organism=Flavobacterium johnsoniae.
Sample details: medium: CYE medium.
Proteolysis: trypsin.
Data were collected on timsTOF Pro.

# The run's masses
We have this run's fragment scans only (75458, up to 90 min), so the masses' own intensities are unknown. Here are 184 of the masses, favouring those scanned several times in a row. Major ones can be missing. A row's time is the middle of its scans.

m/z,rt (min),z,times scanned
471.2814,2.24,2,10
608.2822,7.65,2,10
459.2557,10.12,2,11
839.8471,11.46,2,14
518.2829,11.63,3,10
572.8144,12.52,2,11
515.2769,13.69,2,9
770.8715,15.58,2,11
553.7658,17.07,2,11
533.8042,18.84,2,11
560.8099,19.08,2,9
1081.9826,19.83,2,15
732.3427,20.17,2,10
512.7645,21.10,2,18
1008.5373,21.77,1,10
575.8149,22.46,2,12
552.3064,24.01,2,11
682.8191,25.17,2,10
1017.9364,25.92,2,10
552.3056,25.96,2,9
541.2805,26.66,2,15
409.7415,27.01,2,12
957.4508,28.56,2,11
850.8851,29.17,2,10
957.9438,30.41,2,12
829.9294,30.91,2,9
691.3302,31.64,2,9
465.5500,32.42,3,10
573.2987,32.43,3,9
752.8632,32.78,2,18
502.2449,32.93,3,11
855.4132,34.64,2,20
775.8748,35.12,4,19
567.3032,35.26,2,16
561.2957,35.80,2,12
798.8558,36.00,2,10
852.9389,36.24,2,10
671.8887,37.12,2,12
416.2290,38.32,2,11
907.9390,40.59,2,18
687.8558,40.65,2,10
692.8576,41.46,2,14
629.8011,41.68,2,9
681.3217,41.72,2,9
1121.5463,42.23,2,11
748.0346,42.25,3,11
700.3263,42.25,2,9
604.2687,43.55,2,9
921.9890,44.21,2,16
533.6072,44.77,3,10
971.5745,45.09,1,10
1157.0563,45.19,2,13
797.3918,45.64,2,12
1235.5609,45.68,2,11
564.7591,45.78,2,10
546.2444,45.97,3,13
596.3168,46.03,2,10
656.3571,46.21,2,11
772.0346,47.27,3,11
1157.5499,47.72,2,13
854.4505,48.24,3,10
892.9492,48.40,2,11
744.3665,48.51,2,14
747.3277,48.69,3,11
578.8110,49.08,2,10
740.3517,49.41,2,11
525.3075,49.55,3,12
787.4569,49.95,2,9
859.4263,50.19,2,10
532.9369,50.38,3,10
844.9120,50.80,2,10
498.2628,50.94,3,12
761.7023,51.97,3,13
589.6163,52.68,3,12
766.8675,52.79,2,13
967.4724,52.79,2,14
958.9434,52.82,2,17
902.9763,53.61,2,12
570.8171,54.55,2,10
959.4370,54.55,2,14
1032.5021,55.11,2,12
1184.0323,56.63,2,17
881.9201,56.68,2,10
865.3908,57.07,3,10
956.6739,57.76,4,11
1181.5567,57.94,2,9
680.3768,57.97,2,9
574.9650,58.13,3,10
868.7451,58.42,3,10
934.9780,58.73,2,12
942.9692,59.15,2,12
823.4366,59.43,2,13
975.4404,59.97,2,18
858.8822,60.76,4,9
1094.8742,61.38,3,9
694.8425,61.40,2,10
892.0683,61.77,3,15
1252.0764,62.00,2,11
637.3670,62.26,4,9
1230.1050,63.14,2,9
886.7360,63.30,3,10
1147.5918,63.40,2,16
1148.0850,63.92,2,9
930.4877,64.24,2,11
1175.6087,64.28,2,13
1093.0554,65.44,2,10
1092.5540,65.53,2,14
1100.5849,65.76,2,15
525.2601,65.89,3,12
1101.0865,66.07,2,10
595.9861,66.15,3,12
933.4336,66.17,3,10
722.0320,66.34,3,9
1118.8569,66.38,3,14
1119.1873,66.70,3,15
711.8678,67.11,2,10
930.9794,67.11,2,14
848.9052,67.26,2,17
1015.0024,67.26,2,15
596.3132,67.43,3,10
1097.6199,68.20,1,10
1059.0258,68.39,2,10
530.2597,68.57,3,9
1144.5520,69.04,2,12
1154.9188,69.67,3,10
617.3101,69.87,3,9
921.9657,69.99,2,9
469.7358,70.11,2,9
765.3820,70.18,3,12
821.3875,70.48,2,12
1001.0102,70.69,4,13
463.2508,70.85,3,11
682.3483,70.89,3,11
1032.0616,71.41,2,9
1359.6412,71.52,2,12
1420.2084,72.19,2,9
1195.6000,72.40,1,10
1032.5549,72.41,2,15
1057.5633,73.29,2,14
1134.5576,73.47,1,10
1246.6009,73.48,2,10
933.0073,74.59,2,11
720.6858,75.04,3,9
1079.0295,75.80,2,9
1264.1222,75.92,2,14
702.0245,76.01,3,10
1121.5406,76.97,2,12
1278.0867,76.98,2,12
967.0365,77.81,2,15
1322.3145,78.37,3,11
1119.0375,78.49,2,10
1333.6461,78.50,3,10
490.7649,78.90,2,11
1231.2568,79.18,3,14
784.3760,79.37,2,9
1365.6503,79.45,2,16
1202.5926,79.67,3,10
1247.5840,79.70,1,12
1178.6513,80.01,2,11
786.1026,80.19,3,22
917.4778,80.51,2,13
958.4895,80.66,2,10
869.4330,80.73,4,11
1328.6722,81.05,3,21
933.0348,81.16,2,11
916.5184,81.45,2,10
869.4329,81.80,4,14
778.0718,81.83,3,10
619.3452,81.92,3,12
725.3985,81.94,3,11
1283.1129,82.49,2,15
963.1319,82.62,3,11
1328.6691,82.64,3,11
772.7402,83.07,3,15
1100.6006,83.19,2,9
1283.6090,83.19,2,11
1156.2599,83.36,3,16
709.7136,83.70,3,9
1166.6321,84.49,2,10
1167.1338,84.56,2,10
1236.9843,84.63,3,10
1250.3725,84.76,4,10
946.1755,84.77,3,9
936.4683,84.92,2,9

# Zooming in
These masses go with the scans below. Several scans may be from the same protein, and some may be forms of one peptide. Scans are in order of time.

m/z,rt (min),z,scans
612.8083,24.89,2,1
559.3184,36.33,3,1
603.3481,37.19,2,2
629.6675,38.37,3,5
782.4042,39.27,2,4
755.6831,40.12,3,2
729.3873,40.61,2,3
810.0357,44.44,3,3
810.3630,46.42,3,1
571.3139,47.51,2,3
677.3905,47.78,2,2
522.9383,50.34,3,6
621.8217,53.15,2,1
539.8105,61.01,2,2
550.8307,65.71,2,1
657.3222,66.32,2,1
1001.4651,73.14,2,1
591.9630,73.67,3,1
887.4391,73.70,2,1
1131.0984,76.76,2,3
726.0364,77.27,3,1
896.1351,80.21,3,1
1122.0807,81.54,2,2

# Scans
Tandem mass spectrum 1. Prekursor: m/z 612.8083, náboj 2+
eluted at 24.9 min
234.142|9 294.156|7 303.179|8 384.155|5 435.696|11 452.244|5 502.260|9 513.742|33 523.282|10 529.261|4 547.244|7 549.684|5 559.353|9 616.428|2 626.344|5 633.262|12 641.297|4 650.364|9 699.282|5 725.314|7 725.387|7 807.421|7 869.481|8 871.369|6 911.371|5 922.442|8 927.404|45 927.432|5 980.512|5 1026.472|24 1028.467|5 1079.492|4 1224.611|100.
Matched peaks:
303.179 y2
547.244 y4
435.696 y6^2
927.404 y7
1026.472 y8
513.742 y8^2
807.421 b7
922.442 b8
1224.611 p
294.156 internal VGH
First choice: VVVGHWEDQR
Certainty: 0.99
Next best: -
From: L-arabinose isomerase (araA, A5FKW3)

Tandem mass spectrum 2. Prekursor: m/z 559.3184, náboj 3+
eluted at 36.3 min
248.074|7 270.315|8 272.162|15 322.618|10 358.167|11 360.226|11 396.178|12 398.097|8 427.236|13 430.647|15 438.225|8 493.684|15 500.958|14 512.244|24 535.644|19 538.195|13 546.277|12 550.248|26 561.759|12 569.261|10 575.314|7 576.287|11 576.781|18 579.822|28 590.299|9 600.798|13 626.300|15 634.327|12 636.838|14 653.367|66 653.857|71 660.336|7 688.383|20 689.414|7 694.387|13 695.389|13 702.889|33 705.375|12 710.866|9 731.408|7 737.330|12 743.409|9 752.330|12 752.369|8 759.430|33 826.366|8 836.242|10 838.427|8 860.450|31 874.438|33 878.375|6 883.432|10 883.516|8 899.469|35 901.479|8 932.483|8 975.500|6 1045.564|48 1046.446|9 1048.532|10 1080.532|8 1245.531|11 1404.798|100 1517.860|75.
Matched peaks:
731.408 y6
860.450 y7
1045.564 y9
579.822 y10^2
653.367 y11^2
1404.798 y12
702.889 y12^2
1517.860 y13
759.430 y13^2
272.162 b3
694.387 y12-NH3^2
360.226 internal IVF
First choice: ASIVFIGKENKDNIK
Certainty: 0.99
Next best: -
From: TonB-dependent receptor, plug (Fjoh_1438, A5FJZ8)

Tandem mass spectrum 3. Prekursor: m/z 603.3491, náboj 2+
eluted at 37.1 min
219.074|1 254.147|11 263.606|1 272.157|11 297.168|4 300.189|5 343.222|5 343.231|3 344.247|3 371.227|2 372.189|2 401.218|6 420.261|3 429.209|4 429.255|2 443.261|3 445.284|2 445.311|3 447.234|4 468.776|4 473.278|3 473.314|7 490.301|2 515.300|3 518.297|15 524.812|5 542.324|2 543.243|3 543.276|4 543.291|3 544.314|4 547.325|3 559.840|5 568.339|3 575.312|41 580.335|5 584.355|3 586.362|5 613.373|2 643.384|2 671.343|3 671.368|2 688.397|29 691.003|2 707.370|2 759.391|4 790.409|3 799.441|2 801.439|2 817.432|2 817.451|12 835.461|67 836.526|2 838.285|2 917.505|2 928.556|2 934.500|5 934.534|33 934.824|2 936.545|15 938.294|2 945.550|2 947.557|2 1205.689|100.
Against scan 2, the neutral mass is about 470.25 Da lighter. Shared peaks include that scan's b3. Shifted by that mass: scan 2's y9 to 575.312 (y5 here), y12 to 934.534 (y8 here).
Matched peaks:
575.312 y5
835.461 y7
934.534 y8
272.157 b3
371.227 b4
518.297 b5
688.397 b7
945.550 b9
473.278 b9^2
372.189 y3-H2O
671.368 y6-NH3
817.451 y7-H2O
917.505 y8-NH3
515.300 y9-H2O^2
254.147 b3-H2O
613.373 b6-H2O
343.231 a4
490.301 a5
1205.689 p
300.189 internal SIV
429.209 internal GKEN
473.314 internal IVFI
First choice: ASIVFIGKENK
Certainty: 0.99
Next best: -
From: TonB-dependent receptor, plug (Fjoh_1438, A5FJZ8)

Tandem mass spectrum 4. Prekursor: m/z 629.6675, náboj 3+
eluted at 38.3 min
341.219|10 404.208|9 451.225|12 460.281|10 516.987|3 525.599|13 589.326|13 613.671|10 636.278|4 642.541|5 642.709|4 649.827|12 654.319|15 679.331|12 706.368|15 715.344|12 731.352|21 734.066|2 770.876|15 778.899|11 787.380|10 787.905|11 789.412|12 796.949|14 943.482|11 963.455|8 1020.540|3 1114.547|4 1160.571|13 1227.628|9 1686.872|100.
Matched peaks:
460.281 y4
589.326 y5
1160.571 y10
1686.872 y14
778.899 y13-NH3^2
First choice: SIILYHDEAQKEIAEK
Certainty: 0.90
Next best: -
From: Peptide methionine sulfoxide reductase MsrA (msrA, A0A1M5UZM1)

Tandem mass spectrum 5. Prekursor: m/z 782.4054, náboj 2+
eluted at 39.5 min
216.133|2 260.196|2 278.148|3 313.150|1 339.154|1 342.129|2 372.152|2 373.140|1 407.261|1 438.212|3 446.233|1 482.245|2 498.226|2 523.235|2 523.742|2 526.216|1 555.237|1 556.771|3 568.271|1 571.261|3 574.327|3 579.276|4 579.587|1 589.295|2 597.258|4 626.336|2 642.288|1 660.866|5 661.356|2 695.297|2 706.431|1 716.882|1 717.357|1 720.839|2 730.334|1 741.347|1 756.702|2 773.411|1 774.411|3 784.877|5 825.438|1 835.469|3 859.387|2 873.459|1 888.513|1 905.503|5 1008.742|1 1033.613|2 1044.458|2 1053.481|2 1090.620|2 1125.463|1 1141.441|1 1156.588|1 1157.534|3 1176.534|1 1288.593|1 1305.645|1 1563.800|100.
Matched peaks:
260.196 y2
407.261 y3
905.503 y8
1033.613 y9
1090.620 y10
660.866 y12^2
373.140 b3
730.334 b7
859.387 b8
1044.458 b10
1157.534 b11
579.276 b11^2
716.882 y13-NH3^2
773.411 p-H2O^2
1563.800 p
First choice: NEETGKAEANIFIK
Certainty: 0.99
Next best: -
From: TonB-dependent receptor, plug (Fjoh_1438, A5FJZ8)

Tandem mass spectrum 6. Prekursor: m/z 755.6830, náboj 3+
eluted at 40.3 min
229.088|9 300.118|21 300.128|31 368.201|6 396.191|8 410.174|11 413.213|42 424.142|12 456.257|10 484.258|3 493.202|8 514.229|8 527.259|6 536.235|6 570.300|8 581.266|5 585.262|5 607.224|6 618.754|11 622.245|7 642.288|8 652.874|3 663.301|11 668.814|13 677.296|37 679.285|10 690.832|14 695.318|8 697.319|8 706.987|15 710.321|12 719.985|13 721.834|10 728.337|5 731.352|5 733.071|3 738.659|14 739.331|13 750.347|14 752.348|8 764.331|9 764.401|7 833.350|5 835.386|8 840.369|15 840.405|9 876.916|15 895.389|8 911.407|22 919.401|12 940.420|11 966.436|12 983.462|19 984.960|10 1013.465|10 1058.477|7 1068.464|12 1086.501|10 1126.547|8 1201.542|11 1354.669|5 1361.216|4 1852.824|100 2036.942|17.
Matched peaks:
514.229 y4
677.296 y5
840.369 y6
911.407 y7
663.301 y11^2
1852.824 y16
983.462 y17^2
2036.942 y18
300.128 b3
413.213 b4
527.259 b5
940.420 b9
410.174 y3-NH3
396.191 b4-NH3
581.266 b6-NH3
695.318 b7-NH3
First choice: NNAINANNNLEATAYYSHDR
Certainty: 0.90
Next best: -
From: TonB-dependent receptor, plug (Fjoh_1438, A5FJZ8)

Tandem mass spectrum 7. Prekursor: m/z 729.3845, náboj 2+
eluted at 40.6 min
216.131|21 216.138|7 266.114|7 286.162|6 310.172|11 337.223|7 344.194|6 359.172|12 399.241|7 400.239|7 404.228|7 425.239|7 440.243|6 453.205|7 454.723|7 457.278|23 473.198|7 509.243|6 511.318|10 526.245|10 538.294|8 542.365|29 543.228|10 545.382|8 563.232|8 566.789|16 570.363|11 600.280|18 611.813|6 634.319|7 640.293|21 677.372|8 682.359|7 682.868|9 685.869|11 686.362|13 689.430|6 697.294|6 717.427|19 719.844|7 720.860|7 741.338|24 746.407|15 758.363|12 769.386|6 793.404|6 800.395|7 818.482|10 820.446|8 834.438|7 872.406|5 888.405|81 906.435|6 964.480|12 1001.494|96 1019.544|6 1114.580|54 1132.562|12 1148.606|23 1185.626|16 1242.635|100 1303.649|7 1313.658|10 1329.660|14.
Matched peaks:
310.172 y2
526.245 y4
640.293 y5
741.338 y6
888.405 y7
1001.494 y8
1114.580 y9
1185.626 y10
1242.635 y11
685.869 y12^2
216.131 b2
344.194 b4
457.278 b5
570.363 b6
717.427 b7
818.482 b8
1019.544 b10
1148.606 b11
440.243 b5-NH3
542.365 a6
689.430 a7
720.860 p-NH3^2
First choice: SKGALIFTNSEYK
Certainty: 0.99
Next best: -
From: TonB-dependent receptor, plug (Fjoh_1438, A5FJZ8)

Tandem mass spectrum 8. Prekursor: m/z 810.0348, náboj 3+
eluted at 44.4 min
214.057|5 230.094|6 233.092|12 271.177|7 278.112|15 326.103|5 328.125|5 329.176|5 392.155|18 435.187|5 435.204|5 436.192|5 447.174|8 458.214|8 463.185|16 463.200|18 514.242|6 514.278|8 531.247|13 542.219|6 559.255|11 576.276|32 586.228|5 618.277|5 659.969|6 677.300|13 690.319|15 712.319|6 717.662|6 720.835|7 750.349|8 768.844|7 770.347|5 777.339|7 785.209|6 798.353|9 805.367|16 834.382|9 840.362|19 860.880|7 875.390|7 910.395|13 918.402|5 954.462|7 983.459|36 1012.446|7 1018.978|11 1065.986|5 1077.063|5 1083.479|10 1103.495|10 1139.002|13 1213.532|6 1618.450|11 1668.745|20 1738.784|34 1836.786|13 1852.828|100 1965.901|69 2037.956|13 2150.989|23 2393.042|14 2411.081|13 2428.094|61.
Relative to scan 6, the neutral mass is about 163.06 Da heavier. Recurring here: scan 6's y4, y5, y6, y16 and y17^2. Shifted by that mass: scan 6's b4 to 576.276 (b5 here), b5 to 690.319 (b6 here), b9 to 1103.495 (b10 here).
Matched peaks:
514.242 y4
677.300 y5
840.362 y6
1012.446 y8
1083.479 y9
777.339 y13^2
834.382 y14^2
1738.784 y15
1852.828 y16
1965.901 y17
983.459 y17^2
1018.978 y18^2
2150.989 y19
717.662 y19^3
278.112 b2
392.155 b3
463.200 b4
576.276 b5
690.319 b6
875.390 b8
1103.495 b10
768.844 y13-NH3^2
860.880 y15-H2O^2
918.402 y16-NH3^2
559.255 b5-NH3
2428.094 p
First choice: YNNAINANNNLEATAYYSHDR
Certainty: 0.99
Next best: -
From: TonB-dependent receptor, plug (Fjoh_1438, A5FJZ8)

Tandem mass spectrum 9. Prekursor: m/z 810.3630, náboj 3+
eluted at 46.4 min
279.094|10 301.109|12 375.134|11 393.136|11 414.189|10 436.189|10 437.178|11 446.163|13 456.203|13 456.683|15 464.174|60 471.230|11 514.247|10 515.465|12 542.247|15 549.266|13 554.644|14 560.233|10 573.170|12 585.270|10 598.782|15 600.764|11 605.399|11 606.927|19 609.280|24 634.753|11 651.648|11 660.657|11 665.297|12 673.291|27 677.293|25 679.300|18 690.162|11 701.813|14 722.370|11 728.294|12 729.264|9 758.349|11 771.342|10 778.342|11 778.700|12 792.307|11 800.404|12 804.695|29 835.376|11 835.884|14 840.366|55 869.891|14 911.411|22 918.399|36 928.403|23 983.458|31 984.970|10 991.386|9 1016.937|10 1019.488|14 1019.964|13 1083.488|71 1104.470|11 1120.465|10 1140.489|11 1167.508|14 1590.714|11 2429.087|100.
Against scan 8, this peptide measures about 0.98 Da heavier. The peaks in common include scan 8's y5, y6, y9 and y17^2. Shifted by that mass: that scan's b2 to 279.094, b3 to 393.136, b4 to 464.174, b10 to 1104.470.
Matched peaks:
677.293 y5
840.366 y6
911.411 y7
456.203 y7^2
1083.488 y9
542.247 y9^2
869.891 y15^2
983.458 y17^2
279.094 b2
393.136 b3
464.174 b4
1104.470 b10
918.399 y16-NH3^2
375.134 b3-H2O
446.163 b4-H2O
560.233 b5-NH3
673.291 b6-H2O
804.695 p-NH3^3
2429.087 p
First choice: YN[Deamidated]NAINANNNLEATAYYSHDR
Certainty: 0.80
Next best: YNN[Deamidated]AINANNNLEATAYYSHDR (confidence 0.05)
Same sequence; the site is what is uncertain.
From: TonB-dependent receptor, plug (Fjoh_1438, A5FJZ8)

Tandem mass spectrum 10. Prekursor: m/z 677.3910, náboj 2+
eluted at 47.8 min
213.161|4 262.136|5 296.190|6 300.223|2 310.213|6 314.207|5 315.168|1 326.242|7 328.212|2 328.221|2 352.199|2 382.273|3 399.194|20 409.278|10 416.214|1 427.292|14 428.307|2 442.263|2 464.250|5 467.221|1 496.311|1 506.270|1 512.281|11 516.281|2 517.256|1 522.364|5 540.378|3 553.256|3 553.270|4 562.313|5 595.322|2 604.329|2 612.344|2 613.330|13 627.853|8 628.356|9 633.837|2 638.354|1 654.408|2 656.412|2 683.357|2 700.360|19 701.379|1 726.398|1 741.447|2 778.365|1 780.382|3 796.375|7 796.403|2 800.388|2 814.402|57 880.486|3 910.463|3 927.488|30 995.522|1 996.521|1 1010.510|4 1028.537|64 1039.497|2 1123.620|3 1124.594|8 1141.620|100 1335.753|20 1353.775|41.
Matched peaks:
262.136 y2
399.194 y3
512.281 y4
613.330 y5
700.360 y6
814.402 y7
927.488 y8
464.250 y8^2
1028.537 y9
1141.620 y10
627.853 y11^2
213.161 b2
326.242 b3
427.292 b4
540.378 b5
654.408 b6
741.447 b7
604.329 b11^2
595.322 y5-H2O
796.403 y7-H2O
910.463 y8-NH3
1010.510 y9-H2O
1123.620 y10-H2O
1124.594 y10-NH3
562.313 y10-H2O^2
409.278 b4-H2O
522.364 b5-H2O
1353.775 p
310.213 internal ILT-H2O
315.168 internal LNS
328.221 internal ILT
352.199 internal TIH
416.214 internal TLNS
442.263 internal LTLN
467.221 internal TIHD
628.356 y11^2 M+1
First choice: VILTLNSTIHDK
Certainty: 0.99
Next best: -
From: TonB-dependent receptor, plug (Fjoh_1438, A5FJZ8)

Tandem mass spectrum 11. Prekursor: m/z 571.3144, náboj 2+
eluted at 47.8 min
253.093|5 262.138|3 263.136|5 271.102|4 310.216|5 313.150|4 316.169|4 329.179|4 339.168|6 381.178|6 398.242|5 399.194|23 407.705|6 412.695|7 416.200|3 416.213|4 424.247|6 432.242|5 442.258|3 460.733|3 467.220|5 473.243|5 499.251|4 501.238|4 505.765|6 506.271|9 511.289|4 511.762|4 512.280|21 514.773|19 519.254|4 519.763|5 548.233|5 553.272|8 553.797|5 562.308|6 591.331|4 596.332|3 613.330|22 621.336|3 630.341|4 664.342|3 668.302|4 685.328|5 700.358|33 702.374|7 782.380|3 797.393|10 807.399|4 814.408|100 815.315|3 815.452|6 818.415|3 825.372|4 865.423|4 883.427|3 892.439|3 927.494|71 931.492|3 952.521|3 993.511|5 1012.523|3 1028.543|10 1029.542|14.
Relative to scan 10, the neutral mass is about 212.15 Da lighter. Shared peaks include that scan's y2, y3, y4, y5, y6, y7, y8 and y9. Moved by the same mass: that scan's b6 to 442.258 (b4 here).
Matched peaks:
262.138 y2
399.194 y3
512.280 y4
613.330 y5
700.358 y6
814.408 y7
407.705 y7^2
927.494 y8
1028.543 y9
514.773 y9^2
442.258 b4
630.341 b6
797.393 y7-NH3
505.765 y9-H2O^2
310.216 b3-H2O
511.289 b5-H2O
432.242 b8-NH3^2
562.308 p-H2O^2
253.093 internal HD
329.179 internal TLN
416.213 internal TLNS
467.220 internal TIHD
First choice: LTLNSTIHDK
Certainty: 0.99
Next best: -
From: TonB-dependent receptor, plug (Fjoh_1438, A5FJZ8)

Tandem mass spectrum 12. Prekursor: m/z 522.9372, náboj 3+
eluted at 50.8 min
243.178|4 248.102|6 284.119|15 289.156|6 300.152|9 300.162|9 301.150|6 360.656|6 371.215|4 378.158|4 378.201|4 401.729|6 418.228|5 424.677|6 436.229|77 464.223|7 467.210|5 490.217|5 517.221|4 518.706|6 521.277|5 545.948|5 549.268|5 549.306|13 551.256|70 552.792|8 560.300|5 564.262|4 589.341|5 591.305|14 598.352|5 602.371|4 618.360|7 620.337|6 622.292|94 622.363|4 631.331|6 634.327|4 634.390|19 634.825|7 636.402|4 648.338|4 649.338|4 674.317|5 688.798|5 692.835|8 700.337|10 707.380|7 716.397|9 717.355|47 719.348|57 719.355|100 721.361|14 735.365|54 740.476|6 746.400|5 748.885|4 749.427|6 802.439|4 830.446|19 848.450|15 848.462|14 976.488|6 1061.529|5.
Matched peaks:
289.156 y3
436.229 y4
551.256 y5
622.292 y6
719.348 y7
976.488 y10
552.792 y11^2
634.327 y12^2
300.152 b3
591.305 b5
648.338 b6
735.365 b7
848.450 b8
717.355 b7-H2O
830.446 b8-H2O
620.337 a6
First choice: ADIYKGSIPADFGGR
Certainty: 0.99
Next best: -
From: TonB-dependent receptor, plug (Fjoh_1438, A5FJZ8)

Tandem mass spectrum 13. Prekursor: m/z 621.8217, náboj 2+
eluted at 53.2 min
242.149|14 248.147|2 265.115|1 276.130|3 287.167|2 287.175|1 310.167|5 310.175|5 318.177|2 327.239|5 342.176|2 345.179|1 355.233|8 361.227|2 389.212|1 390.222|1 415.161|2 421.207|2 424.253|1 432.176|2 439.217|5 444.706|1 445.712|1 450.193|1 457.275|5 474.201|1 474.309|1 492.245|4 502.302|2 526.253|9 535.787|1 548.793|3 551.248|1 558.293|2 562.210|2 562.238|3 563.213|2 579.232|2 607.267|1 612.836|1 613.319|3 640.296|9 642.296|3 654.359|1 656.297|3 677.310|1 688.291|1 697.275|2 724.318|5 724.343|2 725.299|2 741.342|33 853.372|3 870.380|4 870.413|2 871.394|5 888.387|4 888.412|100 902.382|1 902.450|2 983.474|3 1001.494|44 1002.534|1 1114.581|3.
Against scan 7, the neutral mass is about 215.13 Da lighter. Shared peaks include that scan's y2, y4, y5, y6, y7, y8 and y9. Shifted by that mass: that scan's b5 to 242.149 (b3 here), b6 to 355.233 (b4 here), b7 to 502.302 (b5 here).
Matched peaks:
310.175 y2
439.217 y3
526.253 y4
640.296 y5
741.342 y6
888.412 y7
444.706 y7^2
1001.494 y8
1114.581 y9
242.149 b3
355.233 b4
502.302 b5
421.207 y3-H2O
724.318 y6-NH3
870.413 y7-H2O
871.394 y7-NH3
983.474 y8-H2O
492.245 y8-H2O^2
548.793 y9-H2O^2
327.239 a4
474.309 a5
613.319 p-NH3^2
First choice: GALIFTNSEYK
Certainty: 0.99
Next best: -
From: TonB-dependent receptor, plug (Fjoh_1438, A5FJZ8)

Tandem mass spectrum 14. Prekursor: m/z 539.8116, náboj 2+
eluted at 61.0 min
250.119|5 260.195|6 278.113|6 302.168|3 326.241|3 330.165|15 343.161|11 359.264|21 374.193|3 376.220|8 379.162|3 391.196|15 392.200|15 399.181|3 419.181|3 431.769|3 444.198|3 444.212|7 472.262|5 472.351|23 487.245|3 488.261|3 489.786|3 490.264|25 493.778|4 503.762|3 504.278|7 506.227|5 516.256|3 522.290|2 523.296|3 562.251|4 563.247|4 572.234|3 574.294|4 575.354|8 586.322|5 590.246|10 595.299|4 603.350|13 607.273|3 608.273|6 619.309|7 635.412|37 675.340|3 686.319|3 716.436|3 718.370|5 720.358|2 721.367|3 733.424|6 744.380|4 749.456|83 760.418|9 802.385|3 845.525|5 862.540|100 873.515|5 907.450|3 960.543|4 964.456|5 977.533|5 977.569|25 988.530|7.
Matched peaks:
260.195 y2
359.264 y3
472.351 y4
635.412 y5
749.456 y6
862.540 y7
431.769 y7^2
977.569 y8
330.165 b3
444.212 b4
607.273 b5
720.358 b6
845.525 y7-NH3
960.543 y8-NH3
590.246 b5-NH3
802.385 b7-NH3
302.168 a3
250.119 internal NY-CO
278.113 internal NY
343.161 internal DLN
391.196 internal LNY
490.264 internal NYIV
504.278 internal LNYI
506.227 internal DLNY
First choice: TDLNYIVLK
Certainty: 0.99
Next best: -
From: TonB-dependent receptor, plug (Fjoh_1438, A5FJZ8)

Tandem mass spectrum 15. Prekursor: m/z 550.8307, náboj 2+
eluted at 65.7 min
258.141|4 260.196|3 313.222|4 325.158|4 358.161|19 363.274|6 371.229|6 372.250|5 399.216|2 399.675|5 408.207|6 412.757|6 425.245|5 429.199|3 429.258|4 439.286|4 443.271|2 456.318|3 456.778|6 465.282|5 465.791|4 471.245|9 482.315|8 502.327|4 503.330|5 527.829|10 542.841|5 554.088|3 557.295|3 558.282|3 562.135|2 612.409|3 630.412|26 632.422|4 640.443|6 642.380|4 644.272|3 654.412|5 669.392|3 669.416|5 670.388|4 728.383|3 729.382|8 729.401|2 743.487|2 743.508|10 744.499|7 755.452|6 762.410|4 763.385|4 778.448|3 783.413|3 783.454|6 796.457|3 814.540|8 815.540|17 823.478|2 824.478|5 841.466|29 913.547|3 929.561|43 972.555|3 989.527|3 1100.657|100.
Matched peaks:
260.196 y2
630.412 y6
743.508 y7
372.250 y7^2
358.161 b3
471.245 b4
728.383 b7
841.466 b8
612.409 y6-H2O
1100.657 p
371.229 internal IISG
First choice: EDLIISGLLK
Certainty: 0.85
Next best: -
From: AraC family transcriptional regulator (BKM63_15995, A0A1J7CL79)

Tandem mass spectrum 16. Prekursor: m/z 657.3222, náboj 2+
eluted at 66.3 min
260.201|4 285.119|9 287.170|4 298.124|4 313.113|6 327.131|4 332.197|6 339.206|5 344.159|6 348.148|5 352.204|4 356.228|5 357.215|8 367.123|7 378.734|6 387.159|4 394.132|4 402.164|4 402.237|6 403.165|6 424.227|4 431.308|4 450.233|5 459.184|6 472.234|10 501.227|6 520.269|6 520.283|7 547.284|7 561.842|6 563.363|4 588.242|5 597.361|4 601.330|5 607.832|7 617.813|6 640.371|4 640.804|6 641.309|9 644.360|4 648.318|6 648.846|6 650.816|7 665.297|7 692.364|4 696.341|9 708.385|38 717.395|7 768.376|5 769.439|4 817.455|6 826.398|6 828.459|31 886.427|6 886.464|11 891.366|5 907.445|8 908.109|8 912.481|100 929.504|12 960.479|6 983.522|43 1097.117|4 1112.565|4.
Matched peaks:
260.201 y2
708.385 y6
912.481 y8
983.522 y9
1112.565 y10
402.164 b4
459.184 b5
313.113 b3-H2O
588.242 b6-H2O
648.318 p-H2O^2
First choice: NSQ[Deamidated]AGFYDGILK
Certainty: 0.75
Next best: NSQ[Deamidated]AGFYDGIIK (confidence 0.15); N[Deamidated]SQAGFYDGIIK (confidence 0.10)
From: TonB-dependent receptor, plug (Fjoh_1438, A5FJZ8)

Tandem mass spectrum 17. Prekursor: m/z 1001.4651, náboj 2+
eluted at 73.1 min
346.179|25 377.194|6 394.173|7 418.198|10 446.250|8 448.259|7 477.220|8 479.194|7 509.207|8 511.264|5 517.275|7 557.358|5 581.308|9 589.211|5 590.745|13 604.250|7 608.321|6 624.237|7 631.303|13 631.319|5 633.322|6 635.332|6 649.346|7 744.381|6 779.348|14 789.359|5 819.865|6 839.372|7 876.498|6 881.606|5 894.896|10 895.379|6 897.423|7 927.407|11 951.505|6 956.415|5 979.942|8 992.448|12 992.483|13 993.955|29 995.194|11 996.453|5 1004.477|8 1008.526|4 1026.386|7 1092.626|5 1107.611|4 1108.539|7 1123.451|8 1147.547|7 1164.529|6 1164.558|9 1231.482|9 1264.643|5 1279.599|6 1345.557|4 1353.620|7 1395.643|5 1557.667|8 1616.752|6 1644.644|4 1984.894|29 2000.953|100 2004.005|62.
Matched peaks:
418.198 y3
517.275 y4
631.319 y5
1164.558 y10
1279.599 y11
1557.667 y13
779.348 y13^2
346.179 b3
608.321 b5
895.379 b8
996.453 b9
1147.547 y10-NH3
631.303 y11-H2O^2
819.865 y14-H2O^2
1353.620 b12-H2O
992.448 p-H2O^2
509.207 internal MVYD
First choice: TLMVYDDGTFDINVNER
Certainty: 0.99
Next best: -
From: TonB-dependent receptor, plug (Fjoh_1438, A5FJZ8)

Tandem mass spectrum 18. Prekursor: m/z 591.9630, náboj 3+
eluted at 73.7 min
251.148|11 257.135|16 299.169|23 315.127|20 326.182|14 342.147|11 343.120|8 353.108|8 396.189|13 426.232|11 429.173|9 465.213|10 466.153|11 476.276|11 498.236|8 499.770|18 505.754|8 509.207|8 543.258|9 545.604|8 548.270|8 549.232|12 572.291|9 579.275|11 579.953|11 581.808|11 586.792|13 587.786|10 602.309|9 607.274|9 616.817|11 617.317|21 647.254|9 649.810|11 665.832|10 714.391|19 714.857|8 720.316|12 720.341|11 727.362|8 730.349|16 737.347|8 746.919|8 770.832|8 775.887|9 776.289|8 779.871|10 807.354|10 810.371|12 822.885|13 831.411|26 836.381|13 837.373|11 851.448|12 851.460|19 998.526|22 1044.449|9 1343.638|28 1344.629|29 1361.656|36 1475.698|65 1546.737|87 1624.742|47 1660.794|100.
Matched peaks:
326.182 y3
714.391 y6
851.448 y7
426.232 y7^2
998.526 y8
499.770 y8^2
616.817 y10^2
1361.656 y11
1475.698 y12
1546.737 y13
1660.794 y14
299.169 b3
1343.638 y11-H2O
1344.629 y11-NH3
396.189 b4-NH3
1624.742 b14-H2O
251.148 internal HL
315.127 internal ANE
429.173 internal NANE
First choice: INANEAYFHLFQHGL
Certainty: 0.99
Next best: -
From: L-arabinose isomerase (araA, A5FKW3)

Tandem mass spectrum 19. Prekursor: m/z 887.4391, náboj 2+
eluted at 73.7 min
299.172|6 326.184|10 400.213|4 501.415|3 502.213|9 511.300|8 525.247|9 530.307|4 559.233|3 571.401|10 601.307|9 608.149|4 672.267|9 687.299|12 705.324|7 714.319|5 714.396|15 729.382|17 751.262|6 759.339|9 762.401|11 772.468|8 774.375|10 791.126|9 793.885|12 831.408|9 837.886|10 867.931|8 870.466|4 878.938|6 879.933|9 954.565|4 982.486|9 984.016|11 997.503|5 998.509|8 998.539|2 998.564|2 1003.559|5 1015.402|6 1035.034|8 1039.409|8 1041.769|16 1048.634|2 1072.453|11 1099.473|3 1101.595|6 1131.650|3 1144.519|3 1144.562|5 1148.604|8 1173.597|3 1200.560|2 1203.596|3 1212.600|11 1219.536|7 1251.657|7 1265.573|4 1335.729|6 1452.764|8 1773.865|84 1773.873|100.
The same neutral mass as scan 18, in a different charge state and at about the same time. Shared peaks include scan 18's b3, y3 and y6.
Matched peaks:
326.184 y3
601.307 y5
714.396 y6
299.172 b3
1144.562 y9-NH3
759.339 b7-NH3
1773.873 p
First choice: INANEAYFHLFQHGL
Certainty: 0.90
Next best: -
From: L-arabinose isomerase (araA, A5FKW3)

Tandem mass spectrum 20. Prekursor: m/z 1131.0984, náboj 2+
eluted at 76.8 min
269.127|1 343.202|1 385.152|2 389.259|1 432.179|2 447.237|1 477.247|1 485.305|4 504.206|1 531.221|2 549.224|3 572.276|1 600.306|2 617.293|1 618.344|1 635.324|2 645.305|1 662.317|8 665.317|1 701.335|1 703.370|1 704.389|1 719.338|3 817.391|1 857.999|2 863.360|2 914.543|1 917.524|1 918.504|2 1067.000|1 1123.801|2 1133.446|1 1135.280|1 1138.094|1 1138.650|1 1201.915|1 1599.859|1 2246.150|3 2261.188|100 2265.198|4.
Matched peaks:
485.305 y4
703.370 y6
917.524 y8
1599.859 y15
549.224 b6
662.317 b7
719.338 b8
531.221 b6-H2O
701.335 b8-H2O
First choice: FSGEGAIGPITSNLTLSMPIQK
Certainty: 0.90
Next best: -
From: TonB-dependent receptor, plug (Fjoh_1438, A5FJZ8)

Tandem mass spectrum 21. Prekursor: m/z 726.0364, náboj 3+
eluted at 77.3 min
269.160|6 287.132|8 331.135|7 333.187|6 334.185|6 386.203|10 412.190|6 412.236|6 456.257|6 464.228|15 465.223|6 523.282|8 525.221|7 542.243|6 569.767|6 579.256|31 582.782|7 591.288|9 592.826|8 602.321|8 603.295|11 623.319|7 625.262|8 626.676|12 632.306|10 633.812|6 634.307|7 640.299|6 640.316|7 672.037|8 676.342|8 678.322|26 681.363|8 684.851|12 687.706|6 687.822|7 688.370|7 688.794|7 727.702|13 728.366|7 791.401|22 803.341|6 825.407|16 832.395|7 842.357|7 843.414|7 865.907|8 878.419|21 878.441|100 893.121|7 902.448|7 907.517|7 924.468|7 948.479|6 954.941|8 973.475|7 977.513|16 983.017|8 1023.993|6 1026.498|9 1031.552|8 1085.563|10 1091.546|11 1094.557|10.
Matched peaks:
333.187 y3
464.228 y4
579.256 y5
678.322 y6
791.401 y7
878.441 y8
977.513 y9
1091.546 y10
1085.563 b11
843.414 y17-NH3^2
973.475 y19-H2O^2
456.257 b4-H2O
First choice: LVFNSPAGDAINVSLVDMGTR
Certainty: 0.90
Next best: -
From: L-arabinose isomerase (araA, A5FKW3)

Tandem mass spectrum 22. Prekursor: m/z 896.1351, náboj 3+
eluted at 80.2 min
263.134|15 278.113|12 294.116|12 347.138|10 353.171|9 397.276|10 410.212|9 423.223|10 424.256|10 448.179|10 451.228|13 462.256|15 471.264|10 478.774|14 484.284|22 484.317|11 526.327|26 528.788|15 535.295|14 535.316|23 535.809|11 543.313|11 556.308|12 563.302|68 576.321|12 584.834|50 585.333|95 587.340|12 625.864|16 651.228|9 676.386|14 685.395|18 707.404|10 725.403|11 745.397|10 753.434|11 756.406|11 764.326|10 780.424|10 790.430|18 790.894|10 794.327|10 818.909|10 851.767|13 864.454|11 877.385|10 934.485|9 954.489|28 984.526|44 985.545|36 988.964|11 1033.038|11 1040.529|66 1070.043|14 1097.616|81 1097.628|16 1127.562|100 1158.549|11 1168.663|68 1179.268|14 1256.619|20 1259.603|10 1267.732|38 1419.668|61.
Matched peaks:
462.256 y4
563.302 y5
676.386 y6
790.430 y7
1040.529 y9
1127.562 y10
1256.619 y11
1419.668 y12
685.395 b6
984.526 b9
1097.616 b10
1168.663 b11
584.834 b11^2
1267.732 b12
780.424 b14^2
576.321 b11-NH3^2
625.864 b12-NH3^2
278.113 internal YN
First choice: VTDKQLADLLAVYESSYNLTDSLK
Certainty: 0.99
Next best: -
From: L-arabinose isomerase (araA, A5FKW3)

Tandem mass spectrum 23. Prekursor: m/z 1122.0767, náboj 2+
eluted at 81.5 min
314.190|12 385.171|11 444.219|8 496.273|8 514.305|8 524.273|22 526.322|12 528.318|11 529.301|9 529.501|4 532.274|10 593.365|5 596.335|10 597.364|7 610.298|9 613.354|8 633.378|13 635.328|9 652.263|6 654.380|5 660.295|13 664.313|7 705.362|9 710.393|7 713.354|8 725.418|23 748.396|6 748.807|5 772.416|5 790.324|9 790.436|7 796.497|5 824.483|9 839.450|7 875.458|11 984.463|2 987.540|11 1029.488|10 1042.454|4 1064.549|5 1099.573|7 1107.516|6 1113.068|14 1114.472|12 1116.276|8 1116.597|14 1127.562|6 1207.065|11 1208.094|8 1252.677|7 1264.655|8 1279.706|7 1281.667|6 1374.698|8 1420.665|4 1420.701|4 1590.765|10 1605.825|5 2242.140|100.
Relative to scan 22, this peptide measures about 443.24 Da lighter. The peaks in common include scan 22's y7 and y10. Shifted by that mass: that scan's b10 to 654.380 (b6 here), b11 to 725.418 (b7 here), b12 to 824.483 (b8 here).
Matched peaks:
790.436 y7
1127.562 y10
654.380 b6
725.418 b7
824.483 b8
987.540 b9
1116.597 b10
772.416 y7-H2O
524.273 b5-NH3
1099.573 b10-NH3
796.497 a8
1113.068 p-H2O^2
First choice: QLADLLAVYESSYNLTDSLK
Certainty: 0.90
Next best: -
From: L-arabinose isomerase (araA, A5FKW3)

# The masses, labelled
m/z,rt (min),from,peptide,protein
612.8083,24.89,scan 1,VVVGHWEDQR,araA
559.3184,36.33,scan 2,ASIVFIGKENKDNIK,"TonB-dependent receptor, plug (A5FJZ8)"
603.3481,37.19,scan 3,ASIVFIGKENK,"TonB-dependent receptor, plug (A5FJZ8)"
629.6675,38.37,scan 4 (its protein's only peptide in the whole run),SIILYHDEAQKEIAEK,msrA (rests on one peptide)
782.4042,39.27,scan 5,NEETGKAEANIFIK,"TonB-dependent receptor, plug (A5FJZ8)"
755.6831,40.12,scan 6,NNAINANNNLEATAYYSHDR,"TonB-dependent receptor, plug (A5FJZ8)"
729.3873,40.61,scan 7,SKGALIFTNSEYK,"TonB-dependent receptor, plug (A5FJZ8)"
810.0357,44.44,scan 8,YNNAINANNNLEATAYYSHDR,"TonB-dependent receptor, plug (A5FJZ8)"
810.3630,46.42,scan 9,YN[Deamidated]NAINANNNLEATAYYSHDR (site uncertain),"TonB-dependent receptor, plug (A5FJZ8)"
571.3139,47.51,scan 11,LTLNSTIHDK,"TonB-dependent receptor, plug (A5FJZ8)"
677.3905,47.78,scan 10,VILTLNSTIHDK,"TonB-dependent receptor, plug (A5FJZ8)"
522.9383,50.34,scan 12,ADIYKGSIPADFGGR,"TonB-dependent receptor, plug (A5FJZ8)"
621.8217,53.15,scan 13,GALIFTNSEYK,"TonB-dependent receptor, plug (A5FJZ8)"
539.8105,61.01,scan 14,TDLNYIVLK,"TonB-dependent receptor, plug (A5FJZ8)"
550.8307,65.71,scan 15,EDLIISGLLK,AraC family transcriptional regulator (A0A1J7CL79)
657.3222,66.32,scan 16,NSQ[Deamidated]AGFYDGILK (site uncertain),"TonB-dependent receptor, plug (A5FJZ8)"
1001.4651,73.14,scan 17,TLMVYDDGTFDINVNER,"TonB-dependent receptor, plug (A5FJZ8)"
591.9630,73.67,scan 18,INANEAYFHLFQHGL,araA
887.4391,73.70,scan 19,INANEAYFHLFQHGL,araA
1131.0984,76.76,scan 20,FSGEGAIGPITSNLTLSMPIQK,"TonB-dependent receptor, plug (A5FJZ8)"
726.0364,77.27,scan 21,LVFNSPAGDAINVSLVDMGTR,araA
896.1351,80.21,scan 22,VTDKQLADLLAVYESSYNLTDSLK,araA
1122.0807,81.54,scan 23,QLADLLAVYESSYNLTDSLK,araA

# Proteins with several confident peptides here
- Scans 1, 18, 19, 21, 22 and 23: 5 peptides of L-arabinose isomerase (araA, A5FKW3). These scans cover residues 146-155, 221-244, 381-401 and 488-502 of its 502 residues.
- Scans 2, 3, 5, 6, 7, 8, 9, 10, 11, 12, 13, 14, 16, 17 and 20: 14 peptides of TonB-dependent receptor, plug (Fjoh_1438, A5FJZ8). These scans cover residues 84-92, 95-106, 149-163, 174-187, 227-243, 347-361, 378-399, 427-459 and 487-499 of its 928 residues.